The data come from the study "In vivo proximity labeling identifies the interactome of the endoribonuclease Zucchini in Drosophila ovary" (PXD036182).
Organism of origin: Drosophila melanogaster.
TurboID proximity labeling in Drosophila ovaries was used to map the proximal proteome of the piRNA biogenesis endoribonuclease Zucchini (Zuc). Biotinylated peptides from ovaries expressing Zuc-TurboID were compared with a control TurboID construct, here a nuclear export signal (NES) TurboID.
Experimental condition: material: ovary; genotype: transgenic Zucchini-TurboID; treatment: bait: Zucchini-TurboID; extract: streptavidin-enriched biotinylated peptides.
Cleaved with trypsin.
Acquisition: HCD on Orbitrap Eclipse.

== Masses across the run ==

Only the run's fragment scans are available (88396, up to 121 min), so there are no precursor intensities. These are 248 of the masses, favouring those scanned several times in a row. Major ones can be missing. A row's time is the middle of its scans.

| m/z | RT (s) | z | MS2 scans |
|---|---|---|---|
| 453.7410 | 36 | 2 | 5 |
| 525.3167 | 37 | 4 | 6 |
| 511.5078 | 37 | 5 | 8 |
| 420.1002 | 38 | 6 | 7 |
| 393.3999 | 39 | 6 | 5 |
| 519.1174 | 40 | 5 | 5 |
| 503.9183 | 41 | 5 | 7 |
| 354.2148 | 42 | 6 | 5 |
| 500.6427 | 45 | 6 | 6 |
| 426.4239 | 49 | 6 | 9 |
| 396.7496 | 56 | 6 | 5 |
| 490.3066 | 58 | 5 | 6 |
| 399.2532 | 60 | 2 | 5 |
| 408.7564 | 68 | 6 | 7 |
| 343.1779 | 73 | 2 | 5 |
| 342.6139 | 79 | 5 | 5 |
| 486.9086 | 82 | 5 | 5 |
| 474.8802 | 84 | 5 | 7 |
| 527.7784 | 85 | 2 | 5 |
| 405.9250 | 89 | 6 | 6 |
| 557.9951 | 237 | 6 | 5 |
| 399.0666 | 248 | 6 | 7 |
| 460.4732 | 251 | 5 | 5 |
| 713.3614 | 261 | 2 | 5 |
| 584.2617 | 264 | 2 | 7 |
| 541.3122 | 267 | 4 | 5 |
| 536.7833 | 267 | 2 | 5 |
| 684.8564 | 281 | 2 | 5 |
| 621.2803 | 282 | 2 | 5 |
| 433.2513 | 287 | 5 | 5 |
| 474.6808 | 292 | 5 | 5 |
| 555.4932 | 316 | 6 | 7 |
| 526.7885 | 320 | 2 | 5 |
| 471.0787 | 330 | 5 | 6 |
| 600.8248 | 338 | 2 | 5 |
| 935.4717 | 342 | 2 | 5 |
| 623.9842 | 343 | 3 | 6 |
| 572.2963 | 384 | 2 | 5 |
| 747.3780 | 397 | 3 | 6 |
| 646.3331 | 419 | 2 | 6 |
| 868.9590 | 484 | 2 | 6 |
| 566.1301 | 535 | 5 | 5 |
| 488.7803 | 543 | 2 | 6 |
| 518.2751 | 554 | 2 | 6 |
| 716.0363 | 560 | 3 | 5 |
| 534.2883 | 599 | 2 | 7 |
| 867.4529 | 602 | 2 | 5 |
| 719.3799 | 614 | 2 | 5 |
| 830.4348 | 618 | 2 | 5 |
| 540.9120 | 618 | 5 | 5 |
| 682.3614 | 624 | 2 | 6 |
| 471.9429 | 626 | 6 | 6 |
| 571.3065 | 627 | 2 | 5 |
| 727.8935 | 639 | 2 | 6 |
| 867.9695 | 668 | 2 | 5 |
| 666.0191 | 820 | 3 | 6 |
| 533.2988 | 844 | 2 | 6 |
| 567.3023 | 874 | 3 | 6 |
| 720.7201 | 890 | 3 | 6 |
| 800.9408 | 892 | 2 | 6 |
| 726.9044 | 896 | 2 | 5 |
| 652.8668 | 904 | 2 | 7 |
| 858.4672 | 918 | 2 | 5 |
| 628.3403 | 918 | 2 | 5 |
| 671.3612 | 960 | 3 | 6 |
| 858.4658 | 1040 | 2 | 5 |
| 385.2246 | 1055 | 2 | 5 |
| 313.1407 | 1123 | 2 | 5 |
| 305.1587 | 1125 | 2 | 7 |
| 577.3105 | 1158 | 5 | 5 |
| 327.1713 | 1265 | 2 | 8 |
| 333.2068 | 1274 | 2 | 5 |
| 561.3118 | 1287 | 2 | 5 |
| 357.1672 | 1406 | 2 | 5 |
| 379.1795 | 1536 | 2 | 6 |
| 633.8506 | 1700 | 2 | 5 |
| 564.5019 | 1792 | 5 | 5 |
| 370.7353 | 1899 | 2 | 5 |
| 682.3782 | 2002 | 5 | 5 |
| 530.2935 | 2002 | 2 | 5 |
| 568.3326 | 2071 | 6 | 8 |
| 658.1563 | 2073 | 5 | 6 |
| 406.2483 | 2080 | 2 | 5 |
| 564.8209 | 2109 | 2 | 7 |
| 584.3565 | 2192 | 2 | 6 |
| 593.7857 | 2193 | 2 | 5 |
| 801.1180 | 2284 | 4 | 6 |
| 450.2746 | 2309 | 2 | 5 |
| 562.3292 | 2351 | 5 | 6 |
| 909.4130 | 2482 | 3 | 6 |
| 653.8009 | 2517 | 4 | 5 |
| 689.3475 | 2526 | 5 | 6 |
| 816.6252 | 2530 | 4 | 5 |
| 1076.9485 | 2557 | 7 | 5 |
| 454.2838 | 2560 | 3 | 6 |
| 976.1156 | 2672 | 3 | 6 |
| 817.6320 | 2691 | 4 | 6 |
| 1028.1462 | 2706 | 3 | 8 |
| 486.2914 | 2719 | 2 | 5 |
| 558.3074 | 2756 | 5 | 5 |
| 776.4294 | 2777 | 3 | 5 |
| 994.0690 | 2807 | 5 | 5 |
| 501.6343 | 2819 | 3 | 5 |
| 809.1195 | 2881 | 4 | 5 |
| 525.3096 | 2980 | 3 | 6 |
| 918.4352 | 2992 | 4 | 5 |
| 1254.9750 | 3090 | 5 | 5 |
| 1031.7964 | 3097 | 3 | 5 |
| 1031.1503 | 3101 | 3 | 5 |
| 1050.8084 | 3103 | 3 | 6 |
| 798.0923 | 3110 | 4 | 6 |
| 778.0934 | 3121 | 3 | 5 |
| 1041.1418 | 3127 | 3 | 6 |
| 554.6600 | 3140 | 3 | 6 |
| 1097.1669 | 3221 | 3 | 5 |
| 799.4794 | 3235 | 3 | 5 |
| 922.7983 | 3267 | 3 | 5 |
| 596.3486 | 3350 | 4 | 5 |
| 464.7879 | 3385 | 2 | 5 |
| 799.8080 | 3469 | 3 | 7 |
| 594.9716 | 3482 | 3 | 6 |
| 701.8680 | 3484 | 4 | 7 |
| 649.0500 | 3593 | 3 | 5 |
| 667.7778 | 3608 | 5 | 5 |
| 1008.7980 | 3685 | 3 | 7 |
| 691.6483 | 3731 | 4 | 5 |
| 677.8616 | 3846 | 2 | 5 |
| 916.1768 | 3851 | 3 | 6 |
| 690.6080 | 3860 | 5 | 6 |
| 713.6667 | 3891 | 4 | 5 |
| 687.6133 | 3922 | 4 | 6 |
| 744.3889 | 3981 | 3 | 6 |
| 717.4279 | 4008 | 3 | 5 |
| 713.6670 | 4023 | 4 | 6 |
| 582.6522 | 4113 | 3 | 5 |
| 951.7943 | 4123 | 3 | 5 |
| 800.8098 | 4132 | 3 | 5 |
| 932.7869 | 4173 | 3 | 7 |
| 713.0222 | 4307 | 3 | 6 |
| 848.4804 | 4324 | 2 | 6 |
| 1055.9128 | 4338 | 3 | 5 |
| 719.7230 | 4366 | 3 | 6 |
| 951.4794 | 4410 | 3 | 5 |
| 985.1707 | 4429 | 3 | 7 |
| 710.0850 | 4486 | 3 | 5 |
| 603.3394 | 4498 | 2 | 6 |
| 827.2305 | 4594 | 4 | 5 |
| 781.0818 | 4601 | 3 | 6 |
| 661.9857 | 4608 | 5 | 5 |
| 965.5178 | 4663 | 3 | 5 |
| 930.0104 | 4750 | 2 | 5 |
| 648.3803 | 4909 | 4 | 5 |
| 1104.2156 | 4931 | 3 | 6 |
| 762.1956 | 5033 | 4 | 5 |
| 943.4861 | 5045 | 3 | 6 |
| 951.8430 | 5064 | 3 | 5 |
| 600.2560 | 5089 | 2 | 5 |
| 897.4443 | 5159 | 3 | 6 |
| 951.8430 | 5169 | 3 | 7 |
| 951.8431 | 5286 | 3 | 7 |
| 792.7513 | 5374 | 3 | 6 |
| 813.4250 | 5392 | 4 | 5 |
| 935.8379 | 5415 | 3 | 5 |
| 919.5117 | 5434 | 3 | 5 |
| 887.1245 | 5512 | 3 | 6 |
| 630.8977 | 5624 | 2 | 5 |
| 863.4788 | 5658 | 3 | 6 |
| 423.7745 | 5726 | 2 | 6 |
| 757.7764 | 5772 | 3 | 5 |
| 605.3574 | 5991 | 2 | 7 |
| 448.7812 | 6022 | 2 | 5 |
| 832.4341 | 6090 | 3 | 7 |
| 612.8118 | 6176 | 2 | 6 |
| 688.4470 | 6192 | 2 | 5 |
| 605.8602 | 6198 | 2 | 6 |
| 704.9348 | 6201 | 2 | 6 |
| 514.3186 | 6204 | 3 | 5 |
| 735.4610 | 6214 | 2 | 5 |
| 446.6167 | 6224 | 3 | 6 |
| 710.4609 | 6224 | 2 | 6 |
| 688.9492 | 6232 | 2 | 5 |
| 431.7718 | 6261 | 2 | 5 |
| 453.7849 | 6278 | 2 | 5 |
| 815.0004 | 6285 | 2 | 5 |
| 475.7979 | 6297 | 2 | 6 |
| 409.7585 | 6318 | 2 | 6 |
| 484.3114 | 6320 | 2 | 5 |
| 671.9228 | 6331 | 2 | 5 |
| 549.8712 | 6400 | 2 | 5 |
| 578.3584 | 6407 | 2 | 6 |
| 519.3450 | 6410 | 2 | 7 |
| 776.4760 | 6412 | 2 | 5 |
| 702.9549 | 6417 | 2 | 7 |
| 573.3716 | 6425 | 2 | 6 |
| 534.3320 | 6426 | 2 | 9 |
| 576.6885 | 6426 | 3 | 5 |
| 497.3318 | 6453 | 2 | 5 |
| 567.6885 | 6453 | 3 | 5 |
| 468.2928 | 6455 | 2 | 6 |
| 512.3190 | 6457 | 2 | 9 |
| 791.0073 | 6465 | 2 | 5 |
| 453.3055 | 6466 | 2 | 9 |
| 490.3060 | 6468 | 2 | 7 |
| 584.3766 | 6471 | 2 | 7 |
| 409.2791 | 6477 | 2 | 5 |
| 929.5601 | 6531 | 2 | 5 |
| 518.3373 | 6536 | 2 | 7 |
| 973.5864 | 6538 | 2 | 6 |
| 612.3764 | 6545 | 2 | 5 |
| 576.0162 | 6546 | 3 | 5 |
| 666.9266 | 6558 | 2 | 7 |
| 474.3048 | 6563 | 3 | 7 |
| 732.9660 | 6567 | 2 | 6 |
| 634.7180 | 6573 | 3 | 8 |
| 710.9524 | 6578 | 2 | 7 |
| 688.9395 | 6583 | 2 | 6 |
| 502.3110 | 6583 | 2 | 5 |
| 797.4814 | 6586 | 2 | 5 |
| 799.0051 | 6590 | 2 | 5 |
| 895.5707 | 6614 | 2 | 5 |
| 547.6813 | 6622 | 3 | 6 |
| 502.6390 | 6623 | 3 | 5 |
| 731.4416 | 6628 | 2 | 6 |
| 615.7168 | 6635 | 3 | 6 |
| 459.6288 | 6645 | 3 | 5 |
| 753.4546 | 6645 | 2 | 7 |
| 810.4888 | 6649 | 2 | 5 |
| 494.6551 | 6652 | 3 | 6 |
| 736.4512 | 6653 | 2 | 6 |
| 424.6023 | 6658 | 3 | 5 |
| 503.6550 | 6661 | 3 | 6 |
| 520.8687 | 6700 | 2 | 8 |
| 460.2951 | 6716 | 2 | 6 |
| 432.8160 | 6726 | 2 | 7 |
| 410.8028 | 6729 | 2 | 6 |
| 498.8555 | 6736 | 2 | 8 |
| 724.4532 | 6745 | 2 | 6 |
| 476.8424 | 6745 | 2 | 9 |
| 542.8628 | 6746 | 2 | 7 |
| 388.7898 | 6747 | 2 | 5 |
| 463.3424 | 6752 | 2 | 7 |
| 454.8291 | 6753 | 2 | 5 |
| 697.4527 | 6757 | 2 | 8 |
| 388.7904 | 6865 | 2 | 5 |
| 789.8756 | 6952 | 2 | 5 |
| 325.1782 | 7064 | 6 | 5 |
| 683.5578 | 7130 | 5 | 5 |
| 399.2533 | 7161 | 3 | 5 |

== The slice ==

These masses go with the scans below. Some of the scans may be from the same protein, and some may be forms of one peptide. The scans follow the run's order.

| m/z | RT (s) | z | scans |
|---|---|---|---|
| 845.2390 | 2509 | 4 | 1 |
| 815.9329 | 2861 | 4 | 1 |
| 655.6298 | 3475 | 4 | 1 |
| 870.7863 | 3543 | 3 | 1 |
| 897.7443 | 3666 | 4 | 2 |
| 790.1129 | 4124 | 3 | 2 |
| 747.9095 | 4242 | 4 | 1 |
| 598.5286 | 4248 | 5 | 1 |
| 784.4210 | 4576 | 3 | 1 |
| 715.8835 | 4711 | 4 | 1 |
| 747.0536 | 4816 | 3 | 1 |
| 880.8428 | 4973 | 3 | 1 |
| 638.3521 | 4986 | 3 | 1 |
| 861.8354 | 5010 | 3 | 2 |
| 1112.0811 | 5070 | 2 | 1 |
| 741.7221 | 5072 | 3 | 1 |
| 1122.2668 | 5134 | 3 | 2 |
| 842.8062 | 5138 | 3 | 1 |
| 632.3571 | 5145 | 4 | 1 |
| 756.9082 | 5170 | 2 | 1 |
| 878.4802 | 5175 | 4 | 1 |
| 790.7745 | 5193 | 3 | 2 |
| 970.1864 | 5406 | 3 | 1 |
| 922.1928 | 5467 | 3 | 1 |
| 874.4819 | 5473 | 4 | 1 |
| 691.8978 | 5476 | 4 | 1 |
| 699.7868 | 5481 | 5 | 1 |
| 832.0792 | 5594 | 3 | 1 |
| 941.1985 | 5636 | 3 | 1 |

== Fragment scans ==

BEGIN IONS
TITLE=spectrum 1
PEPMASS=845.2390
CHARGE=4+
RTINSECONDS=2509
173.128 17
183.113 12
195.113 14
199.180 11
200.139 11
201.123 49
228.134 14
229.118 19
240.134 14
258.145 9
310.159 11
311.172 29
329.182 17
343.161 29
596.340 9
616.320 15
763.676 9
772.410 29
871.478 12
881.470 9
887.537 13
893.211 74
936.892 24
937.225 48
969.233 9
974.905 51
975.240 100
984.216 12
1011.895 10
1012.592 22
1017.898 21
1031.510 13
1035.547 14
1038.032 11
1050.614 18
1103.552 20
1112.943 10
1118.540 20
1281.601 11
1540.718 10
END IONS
Best candidate: unassigned

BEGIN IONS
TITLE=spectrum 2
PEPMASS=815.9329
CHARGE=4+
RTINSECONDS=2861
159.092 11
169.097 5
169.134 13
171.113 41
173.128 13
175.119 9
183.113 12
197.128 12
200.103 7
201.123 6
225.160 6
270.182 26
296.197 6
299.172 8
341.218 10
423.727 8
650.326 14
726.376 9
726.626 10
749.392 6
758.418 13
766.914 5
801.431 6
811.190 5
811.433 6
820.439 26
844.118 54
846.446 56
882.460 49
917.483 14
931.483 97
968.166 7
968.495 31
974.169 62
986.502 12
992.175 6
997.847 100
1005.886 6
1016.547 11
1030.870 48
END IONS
Best candidate: AVVAQFDAGELITQREMVSQRVSQELTVR (very likely)
Peak assignments: 175.119 = y1, 766.914 = y13++, 758.418 = y19+++, 801.431 = y20+++, 820.439 = y21+++, 844.118 = y22+++, 882.460 = y23+++, 931.483 = y24+++, 974.169 = y25+++, 997.847 = y26+++, 1030.870 = y27+++, 171.113 = b2, 270.182 = b3, 341.218 = b4, 811.433 = prec-H2O++++, 173.128 = internal-TV-CO, 183.113 = internal-TV-H2O, 200.103 = internal-AQ, 201.123 = internal-TV, 299.172 = internal-VAQ

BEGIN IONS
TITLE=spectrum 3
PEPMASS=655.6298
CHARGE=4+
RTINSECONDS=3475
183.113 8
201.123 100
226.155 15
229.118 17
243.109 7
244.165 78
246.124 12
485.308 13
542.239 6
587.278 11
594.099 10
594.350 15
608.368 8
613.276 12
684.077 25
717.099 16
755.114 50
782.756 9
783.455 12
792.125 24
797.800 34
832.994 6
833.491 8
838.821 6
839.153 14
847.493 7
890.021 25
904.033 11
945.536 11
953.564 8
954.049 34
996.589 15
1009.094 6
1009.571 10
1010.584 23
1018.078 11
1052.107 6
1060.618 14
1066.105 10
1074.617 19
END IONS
Best candidate: DLQNVNITLRILYRPIPDQLPK (very likely)
Peak assignments: 244.165 = y2, 485.308 = y4, 608.368 = y15+++, 684.077 = y17+++, 717.099 = y18+++, 755.114 = y19+++, 797.800 = y20+++, 229.118 = b2, 1010.584 = b17++, 226.155 = y2-H2O, 201.123 = a2, 243.109 = internal-QN

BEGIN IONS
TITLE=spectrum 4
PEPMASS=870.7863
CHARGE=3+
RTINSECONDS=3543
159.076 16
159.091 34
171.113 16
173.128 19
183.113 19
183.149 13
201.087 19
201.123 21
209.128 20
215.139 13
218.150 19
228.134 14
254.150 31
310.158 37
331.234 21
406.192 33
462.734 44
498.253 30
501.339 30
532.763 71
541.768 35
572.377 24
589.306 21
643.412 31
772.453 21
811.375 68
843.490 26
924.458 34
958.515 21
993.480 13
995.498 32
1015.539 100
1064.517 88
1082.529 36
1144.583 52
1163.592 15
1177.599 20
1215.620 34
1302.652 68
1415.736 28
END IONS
Best candidate: AEQQK[+226.0776]LASIISAEGDAEAAGLLAK (very likely)
Peak assignments: 218.150 = y2, 331.234 = y3, 501.339 = y5, 572.377 = y6, 643.412 = y7, 772.453 = y8, 843.490 = y9, 958.515 = y10, 1015.539 = y11, 1144.583 = y12, 1215.620 = y13, 1302.652 = y14, 1415.736 = y15, 201.087 = b2, 811.375 = b5, 406.192 = b5++, 924.458 = b6, 462.734 = b6++, 995.498 = b7, 498.253 = b7++, 1082.529 = b8, 541.768 = b8++, 201.123 = y2-NH3, 1064.517 = b8-H2O, 532.763 = b8-H2O++, 1177.599 = b9-H2O, 589.306 = b9-H2O++, 159.076 = internal-AS, 171.113 = internal-GL

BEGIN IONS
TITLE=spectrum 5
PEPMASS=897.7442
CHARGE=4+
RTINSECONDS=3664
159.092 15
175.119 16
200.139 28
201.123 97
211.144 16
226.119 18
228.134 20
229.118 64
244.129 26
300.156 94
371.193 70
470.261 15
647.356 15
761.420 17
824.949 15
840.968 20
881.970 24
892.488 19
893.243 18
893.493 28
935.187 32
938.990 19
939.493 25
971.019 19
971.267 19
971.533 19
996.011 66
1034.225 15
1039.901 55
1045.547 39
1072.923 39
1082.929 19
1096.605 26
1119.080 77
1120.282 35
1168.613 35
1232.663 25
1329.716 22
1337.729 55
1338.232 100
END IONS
Best candidate: DLAAVSLDKPIKVFVNNNQQVAFNLRQEFIR isolated at M+1 (near certain)
Peak assignments: 175.119 = y1, 647.356 = y10++, 824.949 = y13++, 881.970 = y14++, 938.990 = y15++, 996.011 = y16++, 1045.547 = y17++, 1119.080 = y18++, 1168.613 = y19++, 1232.663 = y20++, 1337.729 = y22++, 1039.901 = y26+++, 1072.923 = y27+++, 1096.605 = y28+++, 1120.282 = y29+++, 229.118 = b2, 300.156 = b3, 371.193 = b4, 470.261 = b5, 201.123 = a2, 893.243 = prec-NH3++++, 200.139 = internal-QV-CO, 211.144 = internal-PI, 228.134 = internal-QV, 244.129 = internal-DK, 893.493 = prec-NH3++++ isotope, 939.493 = y15++ isotope, 1338.232 = y22++ isotope

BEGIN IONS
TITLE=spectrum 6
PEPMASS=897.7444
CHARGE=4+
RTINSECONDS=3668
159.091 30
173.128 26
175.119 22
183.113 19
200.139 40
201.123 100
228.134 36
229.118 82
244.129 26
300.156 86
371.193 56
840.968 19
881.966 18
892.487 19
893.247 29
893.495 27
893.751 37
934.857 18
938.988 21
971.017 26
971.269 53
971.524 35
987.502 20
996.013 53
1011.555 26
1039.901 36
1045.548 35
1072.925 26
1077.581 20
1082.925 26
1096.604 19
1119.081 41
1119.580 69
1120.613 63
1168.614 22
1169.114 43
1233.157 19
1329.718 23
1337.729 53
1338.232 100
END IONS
Best candidate: DLAAVSLDKPIKVFVNNNQQVAFNLRQEFIR isolated at M+1 (very likely)
Peak assignments: 175.119 = y1, 881.966 = y14++, 938.988 = y15++, 996.013 = y16++, 1045.548 = y17++, 1119.081 = y18++, 1168.614 = y19++, 1337.729 = y22++, 934.857 = y23+++, 1039.901 = y26+++, 1072.925 = y27+++, 1096.604 = y28+++, 229.118 = b2, 300.156 = b3, 371.193 = b4, 987.502 = y16-NH3++, 201.123 = a2, 200.139 = internal-QV-CO, 228.134 = internal-QV, 244.129 = internal-DK, 1119.580 = y18++ isotope, 1169.114 = y19++ isotope, 1338.232 = y22++ isotope

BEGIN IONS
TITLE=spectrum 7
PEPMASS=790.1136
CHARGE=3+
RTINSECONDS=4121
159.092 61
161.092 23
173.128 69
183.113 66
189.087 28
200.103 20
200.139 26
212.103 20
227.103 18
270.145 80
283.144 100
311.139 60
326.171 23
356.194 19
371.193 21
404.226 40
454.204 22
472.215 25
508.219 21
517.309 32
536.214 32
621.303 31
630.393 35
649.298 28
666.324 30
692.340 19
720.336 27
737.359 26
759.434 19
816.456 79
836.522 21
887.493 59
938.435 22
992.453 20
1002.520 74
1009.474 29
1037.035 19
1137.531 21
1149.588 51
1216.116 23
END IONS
Best candidate: IAPEVLKAVVAQFDAGELITQR (very likely)
Peak assignments: 404.226 = y3, 517.309 = y4, 630.393 = y5, 759.434 = y6, 816.456 = y7, 887.493 = y8, 1002.520 = y9, 1149.588 = y10, 326.171 = internal-PEV, 371.193 = internal-AGEL

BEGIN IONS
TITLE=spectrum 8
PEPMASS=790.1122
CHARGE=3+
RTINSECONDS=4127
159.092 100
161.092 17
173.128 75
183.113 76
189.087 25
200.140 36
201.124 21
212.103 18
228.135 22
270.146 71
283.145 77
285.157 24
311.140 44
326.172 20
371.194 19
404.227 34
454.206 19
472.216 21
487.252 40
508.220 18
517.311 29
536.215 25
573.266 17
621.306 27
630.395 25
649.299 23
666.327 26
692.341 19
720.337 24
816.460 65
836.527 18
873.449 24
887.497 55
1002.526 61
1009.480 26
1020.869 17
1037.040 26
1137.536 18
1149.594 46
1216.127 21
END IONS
The same precursor as scan 7 and at about the same time. The peaks in common include scan 7's y3, y4, y5, y7, y8, y9 and y10.
Best candidate: IAPEVLKAVVAQFDAGELITQR (very likely)
Peak assignments: 404.227 = y3, 517.311 = y4, 630.395 = y5, 816.460 = y7, 887.497 = y8, 1002.526 = y9, 1149.594 = y10, 326.172 = internal-PEV, 371.194 = internal-AGEL

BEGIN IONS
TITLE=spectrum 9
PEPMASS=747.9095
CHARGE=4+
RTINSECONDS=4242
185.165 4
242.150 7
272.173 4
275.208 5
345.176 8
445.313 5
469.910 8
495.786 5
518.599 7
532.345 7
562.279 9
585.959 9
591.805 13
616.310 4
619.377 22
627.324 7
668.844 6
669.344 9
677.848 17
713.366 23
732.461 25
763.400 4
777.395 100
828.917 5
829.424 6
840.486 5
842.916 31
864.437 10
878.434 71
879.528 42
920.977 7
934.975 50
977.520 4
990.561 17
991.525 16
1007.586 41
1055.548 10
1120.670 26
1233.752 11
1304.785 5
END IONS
Best candidate: LRPDRVAMQDATAQMALLQFISSGLKK (near certain)
Peak assignments: 275.208 = y2, 445.313 = y4, 532.345 = y5, 619.377 = y6, 732.461 = y7, 879.528 = y8, 1007.586 = y9, 1120.670 = y10, 1233.752 = y11, 1304.785 = y12, 591.805 = b10++, 627.324 = b11++, 677.848 = b12++, 713.366 = b13++, 777.395 = b14++, 518.599 = b14+++, 842.916 = b15++, 562.279 = b15+++, 878.434 = b16++, 585.959 = b16+++, 934.975 = b17++, 991.525 = b18++, 1055.548 = b19++, 990.561 = y9-NH3, 495.786 = y9-NH3++, 668.844 = b12-H2O++, 242.150 = internal-LQ, 345.176 = internal-ISSG, 669.344 = b12-H2O++ isotope

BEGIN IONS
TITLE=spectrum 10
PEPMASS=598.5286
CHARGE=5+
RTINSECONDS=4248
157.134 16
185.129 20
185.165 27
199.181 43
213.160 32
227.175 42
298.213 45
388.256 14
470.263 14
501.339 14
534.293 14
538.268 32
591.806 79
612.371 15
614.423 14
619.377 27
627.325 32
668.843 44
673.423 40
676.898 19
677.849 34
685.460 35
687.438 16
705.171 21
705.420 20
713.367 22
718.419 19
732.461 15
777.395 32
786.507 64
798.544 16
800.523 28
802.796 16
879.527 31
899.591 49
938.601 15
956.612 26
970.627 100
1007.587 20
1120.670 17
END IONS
The same neutral mass as scan 9, at another charge and at about the same time. Recurring here: that scan's b12++, b13++, b14++, y6, y7, y8, y9 and y10.
Best candidate: LRPDRVAMQDATAQMALLQFISSGLKK (very likely)
Peak assignments: 619.377 = y6, 732.461 = y7, 879.527 = y8, 1007.587 = y9, 1120.670 = y10, 718.419 = y13++, 470.263 = b8++, 534.293 = b9++, 591.806 = b10++, 627.325 = b11++, 677.849 = b12++, 713.367 = b13++, 777.395 = b14++, 668.843 = b12-H2O++, 298.213 = internal-ALL
Looks chimeric with: VLVLGGSGGVGTLAIQILK (3+, m/z 599.04): 213.160 = b2, 501.339 = y4, 614.423 = y5, 685.460 = y6, 798.544 = y7, 899.591 = y8, 956.612 = y9

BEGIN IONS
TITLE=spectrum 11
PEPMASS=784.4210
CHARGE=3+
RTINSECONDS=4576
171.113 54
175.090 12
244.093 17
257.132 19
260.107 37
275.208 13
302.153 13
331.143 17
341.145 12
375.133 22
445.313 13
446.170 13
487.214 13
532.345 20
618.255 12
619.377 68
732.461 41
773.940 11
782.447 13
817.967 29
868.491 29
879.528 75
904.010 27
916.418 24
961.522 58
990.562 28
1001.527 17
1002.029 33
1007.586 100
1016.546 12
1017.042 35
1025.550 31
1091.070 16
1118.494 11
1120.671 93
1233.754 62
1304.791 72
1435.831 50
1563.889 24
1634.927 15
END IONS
Compared with scan 10, this peptide measures about 637.37 Da lighter. Recurring here: scan 10's y6, y7, y8, y9 and y10.
Best candidate: VAMQDATAQMALLQFISSGLKK (near certain)
Peak assignments: 275.208 = y2, 445.313 = y4, 532.345 = y5, 619.377 = y6, 732.461 = y7, 879.528 = y8, 1007.586 = y9, 1120.671 = y10, 1233.754 = y11, 1304.791 = y12, 1435.831 = y13, 1563.889 = y14, 782.447 = y14++, 1634.927 = y15, 817.967 = y15++, 868.491 = y16++, 904.010 = y17++, 961.522 = y18++, 1025.550 = y19++, 1091.070 = y20++, 171.113 = b2, 302.153 = b3, 916.418 = b9, 1118.494 = b11, 990.562 = y9-NH3, 773.940 = y14-NH3++, 1016.546 = y19-H2O++, 1017.042 = y19-NH3++, 244.093 = internal-QD, 260.107 = internal-MQ, 331.143 = internal-AMQ, 375.133 = internal-MQD, 446.170 = internal-AMQD

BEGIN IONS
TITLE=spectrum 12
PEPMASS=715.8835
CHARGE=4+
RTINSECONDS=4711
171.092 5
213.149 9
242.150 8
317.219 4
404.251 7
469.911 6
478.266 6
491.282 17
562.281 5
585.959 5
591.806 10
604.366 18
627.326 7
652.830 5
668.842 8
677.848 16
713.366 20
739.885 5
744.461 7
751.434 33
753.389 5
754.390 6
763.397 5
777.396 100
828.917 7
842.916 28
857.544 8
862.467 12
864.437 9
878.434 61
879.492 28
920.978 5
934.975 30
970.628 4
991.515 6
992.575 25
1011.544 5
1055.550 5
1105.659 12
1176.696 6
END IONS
Relative to scan 10, this peptide measures about 128.10 Da lighter. Shared peaks include scan 10's b10++, b11++, b12++, b13++ and b14++. Shifted by that mass: scan 10's y6 to 491.282 (y5 here), y7 to 604.366 (y6 here), y8 to 751.434 (y7 here), y9 to 879.492 (y8 here), y10 to 992.575 (y9 here).
Best candidate: LRPDRVAMQDATAQMALLQFISSGLK (near certain)
Peak assignments: 317.219 = y3, 404.251 = y4, 491.282 = y5, 604.366 = y6, 751.434 = y7, 879.492 = y8, 992.575 = y9, 1105.659 = y10, 1176.696 = y11, 591.806 = b10++, 627.326 = b11++, 677.848 = b12++, 713.366 = b13++, 777.396 = b14++, 842.916 = b15++, 562.281 = b15+++, 878.434 = b16++, 585.959 = b16+++, 934.975 = b17++, 991.515 = b18++, 1055.550 = b19++, 862.467 = y8-NH3, 668.842 = b12-H2O++, 242.150 = internal-LQ

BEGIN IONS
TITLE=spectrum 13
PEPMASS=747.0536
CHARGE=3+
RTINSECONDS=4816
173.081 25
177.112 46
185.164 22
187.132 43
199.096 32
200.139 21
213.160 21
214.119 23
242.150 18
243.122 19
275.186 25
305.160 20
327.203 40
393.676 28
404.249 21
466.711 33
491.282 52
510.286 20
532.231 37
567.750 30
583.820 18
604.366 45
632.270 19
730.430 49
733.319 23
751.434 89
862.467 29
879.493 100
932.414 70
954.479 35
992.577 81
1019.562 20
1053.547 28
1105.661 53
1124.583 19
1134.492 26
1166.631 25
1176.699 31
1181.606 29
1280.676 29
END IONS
Compared with scan 12, this peptide measures about 621.37 Da lighter. Recurring here: scan 12's y4, y5, y6, y7, y8, y9, y10 and y11.
Best candidate: VAM[+15.9949]QDATAQMALLQFISSGLK (near certain)
Peak assignments: 404.249 = y4, 491.282 = y5, 604.366 = y6, 751.434 = y7, 879.493 = y8, 992.577 = y9, 1105.661 = y10, 1176.699 = y11, 632.270 = b6, 733.319 = b7, 932.414 = b9, 1134.492 = b11, 862.467 = y8-NH3, 242.150 = internal-LQ

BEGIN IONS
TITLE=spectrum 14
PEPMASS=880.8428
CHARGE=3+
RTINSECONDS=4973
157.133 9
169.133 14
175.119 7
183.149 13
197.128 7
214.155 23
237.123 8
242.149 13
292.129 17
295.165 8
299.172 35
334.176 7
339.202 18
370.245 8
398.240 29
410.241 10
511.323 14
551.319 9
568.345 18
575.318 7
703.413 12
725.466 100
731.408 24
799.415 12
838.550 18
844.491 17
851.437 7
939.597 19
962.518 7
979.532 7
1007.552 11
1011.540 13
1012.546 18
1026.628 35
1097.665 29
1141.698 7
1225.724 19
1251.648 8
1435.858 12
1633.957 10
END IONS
Best candidate: [+57.0215]-AIGVLGYIYPTPIQASTIPVALLGR (likely)
Peak assignments: 175.119 = y1, 725.466 = y7, 838.550 = y8, 939.597 = y9, 1026.628 = y10, 1097.665 = y11, 1225.724 = y12, 1435.858 = y14, 1633.957 = y16, 242.149 = b2, 299.172 = b3, 398.240 = b4, 511.323 = b5, 568.345 = b6, 731.408 = b7, 844.491 = b8, 1007.552 = b9, 214.155 = a2, 370.245 = a4, 703.413 = a7, 169.133 = internal-PV-CO, 197.128 = internal-PV, 334.176 = internal-LGY, 339.202 = internal-PIQ, 410.241 = internal-PIQA

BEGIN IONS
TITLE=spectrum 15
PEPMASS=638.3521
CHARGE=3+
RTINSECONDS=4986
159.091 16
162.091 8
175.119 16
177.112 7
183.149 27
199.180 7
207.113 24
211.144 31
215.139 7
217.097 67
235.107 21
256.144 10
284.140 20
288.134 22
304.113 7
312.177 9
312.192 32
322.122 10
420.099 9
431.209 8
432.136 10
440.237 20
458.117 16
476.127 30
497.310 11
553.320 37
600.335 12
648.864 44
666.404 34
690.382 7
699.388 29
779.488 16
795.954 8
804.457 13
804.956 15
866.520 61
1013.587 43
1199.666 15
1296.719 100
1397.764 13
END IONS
Best candidate: FSAPLTPWFSLILQHR (near certain)
Peak assignments: 175.119 = y1, 312.177 = y2, 440.237 = y3, 553.320 = y4, 666.404 = y5, 779.488 = y6, 866.520 = y7, 1013.587 = y8, 1199.666 = y9, 600.335 = y9++, 1296.719 = y10, 648.864 = y10++, 1397.764 = y11, 699.388 = y11++, 804.457 = y13++, 235.107 = b2, 690.382 = y11-H2O++, 217.097 = b2-H2O, 288.134 = b3-H2O, 207.113 = a2, 183.149 = internal-PL-CO, 211.144 = internal-PL, 215.139 = internal-LT, 256.144 = internal-PW-CO, 284.140 = internal-PW, 312.192 = internal-PLT, 431.209 = internal-PWF, 159.091 = Imm-W, 804.956 = y13++ isotope

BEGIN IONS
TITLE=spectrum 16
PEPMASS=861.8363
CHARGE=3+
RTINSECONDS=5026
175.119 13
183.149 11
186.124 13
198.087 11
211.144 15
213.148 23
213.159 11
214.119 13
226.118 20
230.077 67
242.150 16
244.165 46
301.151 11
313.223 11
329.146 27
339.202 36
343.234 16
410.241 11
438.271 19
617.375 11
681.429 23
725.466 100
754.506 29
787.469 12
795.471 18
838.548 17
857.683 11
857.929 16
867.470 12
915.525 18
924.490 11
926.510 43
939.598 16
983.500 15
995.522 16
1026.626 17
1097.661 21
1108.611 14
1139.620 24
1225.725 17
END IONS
Best candidate: AIGVLGYIYPTPIQASTIPVALLGR (very likely)
Peak assignments: 175.119 = y1, 725.466 = y7, 838.548 = y8, 939.598 = y9, 1026.626 = y10, 1097.661 = y11, 1225.725 = y12, 242.150 = b3, 787.469 = b8, 339.202 = internal-PIQ, 410.241 = internal-PIQA
Looks chimeric with: DNVFNYYIPLHGLVSYGALAVNVMNPQIVPK (4+, m/z 862.20): 230.077 = b2, 244.165 = y2, 329.146 = b3, 343.234 = y3, 681.429 = y6, 795.471 = y7, 926.510 = y8, 1139.620 = y10

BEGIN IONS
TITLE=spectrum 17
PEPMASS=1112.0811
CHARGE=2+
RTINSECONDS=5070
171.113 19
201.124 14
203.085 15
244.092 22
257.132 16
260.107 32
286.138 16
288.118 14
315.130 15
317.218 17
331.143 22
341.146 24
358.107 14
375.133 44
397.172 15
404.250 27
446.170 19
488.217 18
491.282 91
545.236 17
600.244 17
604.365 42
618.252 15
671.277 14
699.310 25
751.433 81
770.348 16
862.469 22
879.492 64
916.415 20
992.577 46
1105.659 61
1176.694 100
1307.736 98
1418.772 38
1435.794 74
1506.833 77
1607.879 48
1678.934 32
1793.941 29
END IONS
Against scan 13, the neutral mass is about 15.99 Da lighter. Recurring here: that scan's y4, y5, y6, y7, y8, y9, y10 and y11. Shifted by that mass: scan 13's b9 to 916.415.
Best candidate: VAMQDATAQMALLQFISSGLK (near certain)
Peak assignments: 317.218 = y3, 404.250 = y4, 491.282 = y5, 604.365 = y6, 751.433 = y7, 879.492 = y8, 992.577 = y9, 1105.659 = y10, 1176.694 = y11, 1307.736 = y12, 1435.794 = y13, 1506.833 = y14, 1607.879 = y15, 1793.941 = y17, 171.113 = b2, 545.236 = b5, 916.415 = b9, 862.469 = y8-NH3, 1418.772 = y13-NH3, 699.310 = b7-H2O, 770.348 = b8-H2O, 201.124 = internal-IS, 203.085 = internal-AM, 244.092 = internal-QD, 260.107 = internal-MQ, 288.118 = internal-DAT, 315.130 = internal-QDA, 331.143 = internal-AMQ, 375.133 = internal-MQD, 446.170 = internal-AMQD

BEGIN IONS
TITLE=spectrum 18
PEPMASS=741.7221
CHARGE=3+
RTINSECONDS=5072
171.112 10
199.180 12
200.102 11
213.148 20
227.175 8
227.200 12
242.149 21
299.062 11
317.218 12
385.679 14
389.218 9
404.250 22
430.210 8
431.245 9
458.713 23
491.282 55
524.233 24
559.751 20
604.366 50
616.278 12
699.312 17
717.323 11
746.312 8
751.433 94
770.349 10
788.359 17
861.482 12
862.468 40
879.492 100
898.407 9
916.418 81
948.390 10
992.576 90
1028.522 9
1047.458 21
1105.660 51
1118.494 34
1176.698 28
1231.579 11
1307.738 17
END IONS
Same neutral mass as scan 17, at another charge and at about the same time. Shared peaks include scan 17's y5, y6, y7, y8, y9, y10, y11 and y12.
Best candidate: VAMQDATAQMALLQFISSGLK (near certain)
Peak assignments: 317.218 = y3, 404.250 = y4, 491.282 = y5, 604.366 = y6, 751.433 = y7, 879.492 = y8, 992.576 = y9, 1105.660 = y10, 1176.698 = y11, 1307.738 = y12, 171.112 = b2, 430.210 = b4, 616.278 = b6, 717.323 = b7, 788.359 = b8, 916.418 = b9, 1047.458 = b10, 1118.494 = b11, 1231.579 = b12, 861.482 = y8-H2O, 862.468 = y8-NH3, 431.245 = y8-H2O++, 699.312 = b7-H2O, 770.349 = b8-H2O, 898.407 = b9-H2O, 199.180 = internal-LL-CO, 200.102 = internal-AQ, 227.175 = internal-LL, 242.149 = internal-LQ, 389.218 = internal-LQF

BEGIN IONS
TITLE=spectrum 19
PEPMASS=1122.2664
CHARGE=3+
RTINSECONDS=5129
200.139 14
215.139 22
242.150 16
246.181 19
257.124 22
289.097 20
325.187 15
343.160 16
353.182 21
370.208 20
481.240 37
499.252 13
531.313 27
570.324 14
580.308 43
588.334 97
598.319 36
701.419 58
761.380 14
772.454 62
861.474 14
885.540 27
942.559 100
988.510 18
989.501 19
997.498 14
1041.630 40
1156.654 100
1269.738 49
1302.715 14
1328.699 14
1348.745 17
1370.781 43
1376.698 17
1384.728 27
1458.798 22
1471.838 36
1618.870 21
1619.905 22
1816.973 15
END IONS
Best candidate: ELGAQVYQVTKQLC[+57.0215]QFTTIDVGLAIGGLDVK (near certain)
Peak assignments: 246.181 = y2, 531.313 = y5, 588.334 = y6, 701.419 = y7, 772.454 = y8, 885.540 = y9, 942.559 = y10, 1041.630 = y11, 1156.654 = y12, 1269.738 = y13, 1370.781 = y14, 1471.838 = y15, 1302.715 = y24++, 499.252 = b5, 598.319 = b6, 761.380 = b7, 988.510 = b9, 1458.798 = b13, 570.324 = y6-H2O, 353.182 = b4-H2O, 481.240 = b5-H2O, 580.308 = b6-H2O, 215.139 = a2, 242.150 = internal-QL, 257.124 = internal-GAQ, 289.097 = internal-C[+57.0215]Q, 343.160 = internal-GGLD, 370.208 = internal-LGAQ

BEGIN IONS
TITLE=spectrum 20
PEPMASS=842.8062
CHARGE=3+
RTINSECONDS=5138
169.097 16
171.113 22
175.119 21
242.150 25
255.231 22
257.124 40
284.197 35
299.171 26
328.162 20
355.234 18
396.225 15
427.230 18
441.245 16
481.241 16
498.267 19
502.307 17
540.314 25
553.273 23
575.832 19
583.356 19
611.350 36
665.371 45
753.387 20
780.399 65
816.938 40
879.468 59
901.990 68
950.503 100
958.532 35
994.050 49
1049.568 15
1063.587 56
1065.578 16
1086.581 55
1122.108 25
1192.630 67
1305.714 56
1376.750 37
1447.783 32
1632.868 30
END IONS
Best candidate: IGIAGQALGIGQAALELAVDYAQKR (near certain)
Peak assignments: 175.119 = y1, 502.307 = y4, 665.371 = y5, 780.399 = y6, 879.468 = y7, 950.503 = y8, 1063.587 = y9, 1192.630 = y10, 1305.714 = y11, 1376.750 = y12, 1447.783 = y13, 1632.868 = y15, 816.938 = y15++, 901.990 = y17++, 958.532 = y18++, 994.050 = y19++, 1086.581 = y21++, 1122.108 = y22++, 171.113 = b2, 284.197 = b3, 355.234 = b4, 540.314 = b6, 611.350 = b7, 1049.568 = y20-NH3++, 583.356 = a7, 242.150 = internal-GIA, 257.124 = internal-AGQ, 299.171 = internal-IGQ, 328.162 = internal-AGQA

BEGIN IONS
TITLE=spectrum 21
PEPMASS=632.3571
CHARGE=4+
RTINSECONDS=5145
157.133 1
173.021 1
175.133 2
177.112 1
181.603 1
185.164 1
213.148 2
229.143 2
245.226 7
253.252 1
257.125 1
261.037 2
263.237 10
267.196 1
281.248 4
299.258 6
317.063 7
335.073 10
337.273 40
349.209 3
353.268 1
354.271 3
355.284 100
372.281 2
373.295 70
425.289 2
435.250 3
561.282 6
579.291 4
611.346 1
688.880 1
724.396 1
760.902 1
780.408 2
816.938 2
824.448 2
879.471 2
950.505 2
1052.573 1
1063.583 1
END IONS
Same neutral mass as scan 20, in a different charge state and at about the same time. Shared peaks include that scan's b7, y6, y7, y8, y9 and y15++.
Best candidate: IGIAGQALGIGQAALELAVDYAQKR (very likely)
Peak assignments: 780.408 = y6, 879.471 = y7, 950.505 = y8, 1063.583 = y9, 688.880 = y12++, 724.396 = y13++, 816.938 = y15++, 611.346 = b7

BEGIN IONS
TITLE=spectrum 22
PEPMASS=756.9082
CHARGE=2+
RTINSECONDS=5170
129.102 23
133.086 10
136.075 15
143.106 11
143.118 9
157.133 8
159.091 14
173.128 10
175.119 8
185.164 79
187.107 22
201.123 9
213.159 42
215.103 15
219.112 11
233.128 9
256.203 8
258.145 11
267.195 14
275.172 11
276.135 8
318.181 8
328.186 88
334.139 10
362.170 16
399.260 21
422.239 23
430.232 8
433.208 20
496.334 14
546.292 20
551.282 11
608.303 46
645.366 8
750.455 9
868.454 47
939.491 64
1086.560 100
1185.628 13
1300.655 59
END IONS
Best candidate: LVDVFALFGEFQK (near certain)
Peak assignments: 275.172 = y2, 422.239 = y3, 551.282 = y4, 608.303 = y5, 868.454 = y7, 939.491 = y8, 1086.560 = y9, 1185.628 = y10, 1300.655 = y11, 213.159 = b2, 328.186 = b3, 645.366 = b6, 129.102 = y1-H2O, 258.145 = y2-NH3, 185.164 = a2, 187.107 = internal-VD-CO, 215.103 = internal-VD, 219.112 = internal-FA, 276.135 = internal-FQ, 318.181 = internal-VFA, 334.139 = internal-FGE, 362.170 = internal-DVF, 433.208 = internal-DVFA

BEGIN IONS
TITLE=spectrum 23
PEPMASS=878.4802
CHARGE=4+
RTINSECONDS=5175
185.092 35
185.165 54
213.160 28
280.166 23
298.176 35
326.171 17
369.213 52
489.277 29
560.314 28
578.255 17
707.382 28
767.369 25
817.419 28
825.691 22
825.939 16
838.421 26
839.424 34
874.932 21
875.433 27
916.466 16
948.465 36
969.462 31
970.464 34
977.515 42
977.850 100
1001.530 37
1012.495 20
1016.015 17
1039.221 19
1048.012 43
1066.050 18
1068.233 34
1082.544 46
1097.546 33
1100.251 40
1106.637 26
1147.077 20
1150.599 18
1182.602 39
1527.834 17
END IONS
Best candidate: VLPSIAPEVLKAVVAQFDAGELITQREM[+15.9949]VSQR (very likely)
Peak assignments: 489.277 = y4, 817.419 = y14++, 874.932 = y15++, 948.465 = y16++, 1012.495 = y17++, 1048.012 = y18++, 1097.546 = y19++, 1147.077 = y20++, 1182.602 = y21++, 977.515 = y26+++, 1100.251 = y30+++, 213.160 = b2, 916.466 = y16-CH4SO++, 1016.015 = y18-CH4SO++, 1150.599 = y21-CH4SO++, 185.165 = a2, 280.166 = internal-LPS-H2O, 298.176 = internal-LPS, 326.171 = internal-PEV, 369.213 = internal-PSIA, 875.433 = y15++ isotope, 977.850 = y26+++ isotope

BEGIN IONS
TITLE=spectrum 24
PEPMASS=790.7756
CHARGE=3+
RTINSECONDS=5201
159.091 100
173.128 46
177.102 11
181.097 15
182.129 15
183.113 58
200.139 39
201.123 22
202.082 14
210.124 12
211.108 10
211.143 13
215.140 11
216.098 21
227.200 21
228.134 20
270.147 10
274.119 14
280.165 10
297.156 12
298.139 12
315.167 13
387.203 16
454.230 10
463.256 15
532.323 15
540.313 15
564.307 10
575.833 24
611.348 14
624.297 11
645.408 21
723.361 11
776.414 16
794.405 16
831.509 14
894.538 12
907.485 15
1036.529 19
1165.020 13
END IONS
Against scan 20, the neutral mass is about 156.09 Da lighter. The peaks in common include scan 20's b6 and b7. Shifted by that mass: that scan's y6 to 624.297 (y5 here), y7 to 723.361 (y6 here), y8 to 794.405 (y7 here), y9 to 907.485 (y8 here), y10 to 1036.529 (y9 here).
Best candidate: IGIAGQALGIGQAALELAVDYAQK (very likely)
Peak assignments: 624.297 = y5, 723.361 = y6, 794.405 = y7, 907.485 = y8, 1036.529 = y9, 540.313 = b6, 611.348 = b7, 894.538 = b10

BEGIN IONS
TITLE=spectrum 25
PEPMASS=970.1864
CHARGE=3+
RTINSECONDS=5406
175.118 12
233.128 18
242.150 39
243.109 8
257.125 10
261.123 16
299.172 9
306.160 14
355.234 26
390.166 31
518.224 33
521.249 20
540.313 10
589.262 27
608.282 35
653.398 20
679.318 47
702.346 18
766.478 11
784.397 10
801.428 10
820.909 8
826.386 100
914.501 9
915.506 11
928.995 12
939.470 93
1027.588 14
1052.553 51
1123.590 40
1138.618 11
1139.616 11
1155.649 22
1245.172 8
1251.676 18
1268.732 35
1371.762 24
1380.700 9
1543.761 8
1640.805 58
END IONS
Best candidate: LQILGQIFNQLPYEQAIIFASSQMR (near certain)
Peak assignments: 175.118 = y1, 306.160 = y2, 521.249 = y4, 608.282 = y5, 679.318 = y6, 826.386 = y7, 939.470 = y8, 1052.553 = y9, 1123.590 = y10, 1380.700 = y12, 1543.761 = y13, 1640.805 = y14, 820.909 = y14++, 242.150 = b2, 355.234 = b3, 653.398 = b6, 766.478 = b7, 1027.588 = b9, 1155.649 = b10, 1268.732 = b11, 1138.618 = b10-NH3, 233.128 = internal-PY-CO, 243.109 = internal-NQ, 261.123 = internal-PY, 299.172 = internal-LGQ, 390.166 = internal-PYE, 518.224 = internal-PYEQ, 589.262 = internal-PYEQA, 702.346 = internal-PYEQAI, 1139.616 = b10-NH3 isotope

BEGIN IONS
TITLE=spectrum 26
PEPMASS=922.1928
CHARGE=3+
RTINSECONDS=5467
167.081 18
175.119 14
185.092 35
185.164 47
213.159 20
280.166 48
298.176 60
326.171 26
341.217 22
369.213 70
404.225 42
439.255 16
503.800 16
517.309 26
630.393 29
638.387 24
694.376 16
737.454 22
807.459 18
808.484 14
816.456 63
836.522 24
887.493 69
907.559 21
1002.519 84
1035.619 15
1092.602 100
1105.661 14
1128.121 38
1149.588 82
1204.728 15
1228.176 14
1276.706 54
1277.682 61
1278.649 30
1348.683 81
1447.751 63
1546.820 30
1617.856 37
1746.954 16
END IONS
Compared with scan 7, this peptide measures about 396.24 Da heavier. Recurring here: that scan's y3, y4, y5, y7, y8, y9 and y10.
Best candidate: VLPSIAPEVLKAVVAQFDAGELITQR (near certain)
Peak assignments: 175.119 = y1, 404.225 = y3, 517.309 = y4, 630.393 = y5, 816.456 = y7, 887.493 = y8, 1002.519 = y9, 1149.588 = y10, 1348.683 = y12, 1447.751 = y13, 1546.820 = y14, 1617.856 = y15, 1092.602 = y20++, 1128.121 = y21++, 1228.176 = y23++, 1276.706 = y24++, 213.159 = b2, 807.459 = b8, 808.484 = b16++, 185.164 = a2, 167.081 = internal-PS-H2O, 185.092 = internal-PS, 280.166 = internal-LPS-H2O, 298.176 = internal-LPS, 326.171 = internal-PEV, 341.217 = internal-AVVA, 369.213 = internal-PSIA, 439.255 = internal-PEVL, 638.387 = internal-PEVLKA

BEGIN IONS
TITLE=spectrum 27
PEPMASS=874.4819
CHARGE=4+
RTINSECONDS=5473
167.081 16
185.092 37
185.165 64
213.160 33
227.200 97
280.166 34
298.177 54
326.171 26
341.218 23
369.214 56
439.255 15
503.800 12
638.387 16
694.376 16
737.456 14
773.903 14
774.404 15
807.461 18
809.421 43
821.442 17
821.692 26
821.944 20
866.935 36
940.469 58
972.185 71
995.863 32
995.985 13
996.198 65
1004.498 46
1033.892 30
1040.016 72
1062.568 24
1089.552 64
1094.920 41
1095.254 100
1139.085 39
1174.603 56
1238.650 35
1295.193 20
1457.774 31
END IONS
Relative to scan 23, the neutral mass is about 15.99 Da lighter. The peaks in common include scan 23's b2. Shifted by that mass, divided by the ion's charge: that scan's y14++ to 809.421, y15++ to 866.935, y16++ to 940.469, y17++ to 1004.498, y18++ to 1040.016.
Best candidate: VLPSIAPEVLKAVVAQFDAGELITQREMVSQR (near certain)
Peak assignments: 773.903 = y13++, 809.421 = y14++, 866.935 = y15++, 940.469 = y16++, 1004.498 = y17++, 1040.016 = y18++, 1089.552 = y19++, 1139.085 = y20++, 1174.603 = y21++, 1238.650 = y22++, 1295.193 = y23++, 1457.774 = y26++, 972.185 = y26+++, 995.863 = y27+++, 1062.568 = y29+++, 1094.920 = y30+++, 821.442 = y30++++, 213.160 = b2, 807.461 = b8, 995.985 = y17-NH3++, 185.165 = a2, 167.081 = internal-PS-H2O, 185.092 = internal-PS, 280.166 = internal-LPS-H2O, 298.177 = internal-LPS, 326.171 = internal-PEV, 341.218 = internal-AVVA, 369.214 = internal-PSIA, 439.255 = internal-PEVL, 638.387 = internal-PEVLKA, 774.404 = y13++ isotope, 821.692 = y30++++ isotope, 821.944 = y30++++ 2nd isotope, 996.198 = y27+++ isotope, 1095.254 = y30+++ isotope

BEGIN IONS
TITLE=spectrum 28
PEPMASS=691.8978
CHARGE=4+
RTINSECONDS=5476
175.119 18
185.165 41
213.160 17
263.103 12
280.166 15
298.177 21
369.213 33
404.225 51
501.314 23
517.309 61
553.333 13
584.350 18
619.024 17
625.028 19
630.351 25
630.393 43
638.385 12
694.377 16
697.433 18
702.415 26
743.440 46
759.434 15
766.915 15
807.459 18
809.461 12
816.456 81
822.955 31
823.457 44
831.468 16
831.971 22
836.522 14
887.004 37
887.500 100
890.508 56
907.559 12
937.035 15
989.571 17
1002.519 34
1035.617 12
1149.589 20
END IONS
The same neutral mass as scan 26, in a different charge state and at about the same time. The peaks in common include that scan's y1, y3, y4, y5, y7, y8, y9 and y10.
Best candidate: VLPSIAPEVLKAVVAQFDAGELITQR (very likely)
Peak assignments: 175.119 = y1, 404.225 = y3, 517.309 = y4, 630.393 = y5, 759.434 = y6, 816.456 = y7, 887.500 = y8, 1002.519 = y9, 1149.589 = y10, 213.160 = b2, 807.459 = b8, 185.165 = a2, 263.103 = internal-FD, 280.166 = internal-LPS-H2O, 298.177 = internal-LPS, 369.213 = internal-PSIA, 638.385 = internal-PEVLKA

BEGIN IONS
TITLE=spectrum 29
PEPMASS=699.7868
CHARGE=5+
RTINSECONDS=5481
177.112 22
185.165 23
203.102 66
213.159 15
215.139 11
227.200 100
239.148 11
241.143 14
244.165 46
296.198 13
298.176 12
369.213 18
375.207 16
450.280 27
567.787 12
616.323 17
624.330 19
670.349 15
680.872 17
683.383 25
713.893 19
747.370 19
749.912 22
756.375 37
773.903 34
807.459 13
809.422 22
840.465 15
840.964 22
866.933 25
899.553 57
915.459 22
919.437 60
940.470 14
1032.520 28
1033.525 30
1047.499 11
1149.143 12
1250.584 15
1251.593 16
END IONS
The same neutral mass as scan 27, at another charge and at about the same time. The peaks in common include that scan's b2, b8, y13++, y14++, y15++ and y16++.
Best candidate: VLPSIAPEVLKAVVAQFDAGELITQREMVSQR (very likely)
Peak assignments: 1033.525 = y8, 567.787 = y9++, 624.330 = y10++, 680.872 = y11++, 773.903 = y13++, 809.422 = y14++, 866.933 = y15++, 940.470 = y16++, 213.159 = b2, 807.459 = b8, 185.165 = a2, 298.176 = internal-LPS, 369.213 = internal-PSIA
Looks chimeric with: ITM[+15.9949]LSQGVSMLYSFFMPK (3+, m/z 699.35): 215.139 = b2, 244.165 = y2, 375.207 = y3, 747.370 = b7, 756.375 = y6, 919.437 = y7, 1032.520 = y8

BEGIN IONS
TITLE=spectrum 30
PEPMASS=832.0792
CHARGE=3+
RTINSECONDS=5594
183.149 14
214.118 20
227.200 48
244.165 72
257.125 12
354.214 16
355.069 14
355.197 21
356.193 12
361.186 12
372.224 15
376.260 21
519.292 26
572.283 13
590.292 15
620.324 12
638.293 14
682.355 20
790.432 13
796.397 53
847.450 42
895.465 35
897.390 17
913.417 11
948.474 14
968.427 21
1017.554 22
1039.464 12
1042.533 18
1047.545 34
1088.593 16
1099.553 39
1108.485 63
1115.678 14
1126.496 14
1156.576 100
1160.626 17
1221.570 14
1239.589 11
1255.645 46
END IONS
Best candidate: VGGAASFFC[+57.0215]AASIVGGFVNYFQPK (near certain)
Peak assignments: 244.165 = y2, 372.224 = y3, 519.292 = y4, 682.355 = y5, 796.397 = y6, 895.465 = y7, 1042.533 = y8, 1099.553 = y9, 1156.576 = y10, 1255.645 = y11, 214.118 = b3, 356.193 = b5, 590.292 = b7, 897.390 = b9, 968.427 = b10, 1039.464 = b11, 1126.496 = b12, 1239.589 = b13, 354.214 = y3-H2O, 355.197 = y3-NH3, 572.283 = b7-H2O, 1108.485 = b12-H2O, 1221.570 = b13-H2O, 257.125 = internal-GGAA, 361.186 = internal-FVN

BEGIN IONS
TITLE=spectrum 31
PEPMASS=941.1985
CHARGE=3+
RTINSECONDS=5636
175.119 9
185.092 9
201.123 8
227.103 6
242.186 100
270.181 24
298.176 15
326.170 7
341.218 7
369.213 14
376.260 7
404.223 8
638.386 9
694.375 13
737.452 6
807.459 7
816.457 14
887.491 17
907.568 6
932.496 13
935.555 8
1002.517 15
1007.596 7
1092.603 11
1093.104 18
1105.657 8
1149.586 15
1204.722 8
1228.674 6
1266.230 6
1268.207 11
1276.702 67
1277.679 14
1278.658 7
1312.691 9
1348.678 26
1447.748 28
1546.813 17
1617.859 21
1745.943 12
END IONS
Relative to scan 28, this peptide measures about 57.01 Da heavier. Recurring here: scan 28's y1, y3, y7, y8, y9 and y10.
Best candidate: [+57.0215]-VLPSIAPEVLKAVVAQFDAGELITQR (likely)
Peak assignments: 175.119 = y1, 404.223 = y3, 816.457 = y7, 887.491 = y8, 1002.517 = y9, 1149.586 = y10, 1348.678 = y12, 1447.748 = y13, 1546.813 = y14, 1617.859 = y15, 1745.943 = y16, 1092.603 = y20++, 1276.702 = y24++, 270.181 = b2, 638.386 = b6, 1204.722 = b11, 737.452 = b14++, 242.186 = a2, 185.092 = internal-PS, 201.123 = internal-SI, 227.103 = internal-PE, 298.176 = internal-LPS, 326.170 = internal-PEV, 341.218 = internal-AVVA, 369.213 = internal-PSIA, 1093.104 = y20++ isotope

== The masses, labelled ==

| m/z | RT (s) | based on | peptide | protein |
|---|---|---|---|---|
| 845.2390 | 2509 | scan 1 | not assigned | - |
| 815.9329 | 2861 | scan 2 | AVVAQFDAGELITQREMVSQRVSQELTVR | Phb1 |
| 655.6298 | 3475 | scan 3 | DLQNVNITLRILYRPIPDQLPK | Phb1 |
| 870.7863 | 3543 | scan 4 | AEQQK[+226.0776]LASIISAEGDAEAAGLLAK | Phb1 |
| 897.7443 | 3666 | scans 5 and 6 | DLAAVSLDKPIKVFVNNNQQVAFNLRQEFIR isolated at M+1 | Rs1 |
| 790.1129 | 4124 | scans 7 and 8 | IAPEVLKAVVAQFDAGELITQR | Phb1 |
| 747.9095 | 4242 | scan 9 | LRPDRVAMQDATAQMALLQFISSGLKK | mAcon1 |
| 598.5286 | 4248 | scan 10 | LRPDRVAMQDATAQMALLQFISSGLKK | mAcon1 |
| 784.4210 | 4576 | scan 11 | VAMQDATAQMALLQFISSGLKK | mAcon1 |
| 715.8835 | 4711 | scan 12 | LRPDRVAMQDATAQMALLQFISSGLK | mAcon1 |
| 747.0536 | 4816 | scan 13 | VAM[+15.9949]QDATAQMALLQFISSGLK | mAcon1 |
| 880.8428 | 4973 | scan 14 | [+57.0215]-AIGVLGYIYPTPIQASTIPVALLGR (uncertain) | Rs1, if the peptide is right |
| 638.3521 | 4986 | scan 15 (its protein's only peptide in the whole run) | FSAPLTPWFSLILQHR | isopentenyl-diphosphate Delta-isomerase (B5RIJ6) (rests on one peptide) |
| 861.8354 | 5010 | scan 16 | AIGVLGYIYPTPIQASTIPVALLGR | Rs1 |
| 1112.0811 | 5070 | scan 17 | VAMQDATAQMALLQFISSGLK | mAcon1 |
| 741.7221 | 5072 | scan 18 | VAMQDATAQMALLQFISSGLK | mAcon1 |
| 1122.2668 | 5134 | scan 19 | ELGAQVYQVTKQLC[+57.0215]QFTTIDVGLAIGGLDVK | Rs1 |
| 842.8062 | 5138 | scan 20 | IGIAGQALGIGQAALELAVDYAQKR | Arc42 |
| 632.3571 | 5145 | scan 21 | IGIAGQALGIGQAALELAVDYAQKR | Arc42 |
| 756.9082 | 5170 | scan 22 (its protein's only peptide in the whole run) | LVDVFALFGEFQK | LP08340p (A9UNH0) (rests on one peptide) |
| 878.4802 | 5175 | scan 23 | VLPSIAPEVLKAVVAQFDAGELITQREM[+15.9949]VSQR | Phb1 |
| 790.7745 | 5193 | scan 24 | IGIAGQALGIGQAALELAVDYAQK | Arc42 |
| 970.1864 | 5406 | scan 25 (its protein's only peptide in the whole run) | LQILGQIFNQLPYEQAIIFASSQMR | Gem3 (rests on one peptide) |
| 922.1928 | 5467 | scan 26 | VLPSIAPEVLKAVVAQFDAGELITQR | Phb1 |
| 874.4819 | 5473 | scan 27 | VLPSIAPEVLKAVVAQFDAGELITQREMVSQR | Phb1 |
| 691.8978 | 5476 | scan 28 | VLPSIAPEVLKAVVAQFDAGELITQR | Phb1 |
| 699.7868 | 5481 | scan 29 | VLPSIAPEVLKAVVAQFDAGELITQREMVSQR | Phb1 |
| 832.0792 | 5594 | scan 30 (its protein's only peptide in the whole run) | VGGAASFFC[+57.0215]AASIVGGFVNYFQPK | ascorbate ferrireductase (transmembrane) (Q9VIU6) (rests on one peptide) |
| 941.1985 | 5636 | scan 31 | [+57.0215]-VLPSIAPEVLKAVVAQFDAGELITQR (uncertain) | Phb1, if the peptide is right |

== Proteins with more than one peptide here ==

- Scans 2, 3, 4, 7, 8, 23, 26, 27, 28 and 29: 6 peptides of Prohibitin 1 (Phb1, P24156). These scans cover residues 84-105, 118-157 and 203-226 of its 276 residues. Scan 31 may belong here too.
- Scans 5, 6, 16 and 19: 3 peptides of RNA helicase (Rs1, Q7JQN4). These scans cover residues 171-195, 240-270 and 351-381 of its 782 residues. Scan 14 may belong here too.
- Scans 9, 10, 11, 12, 13, 17 and 18: 4 peptides of Aconitate hydratase, mitochondrial (mAcon1, Q9VIE8). These scans cover residues 98-124 of its 787 residues.
- Scans 20, 21 and 24: 2 peptides of Short-chain specific acyl-CoA dehydrogenase, mitochondrial (Arc42, Q9VDT1). These scans cover residues 266-290 of its 405 residues.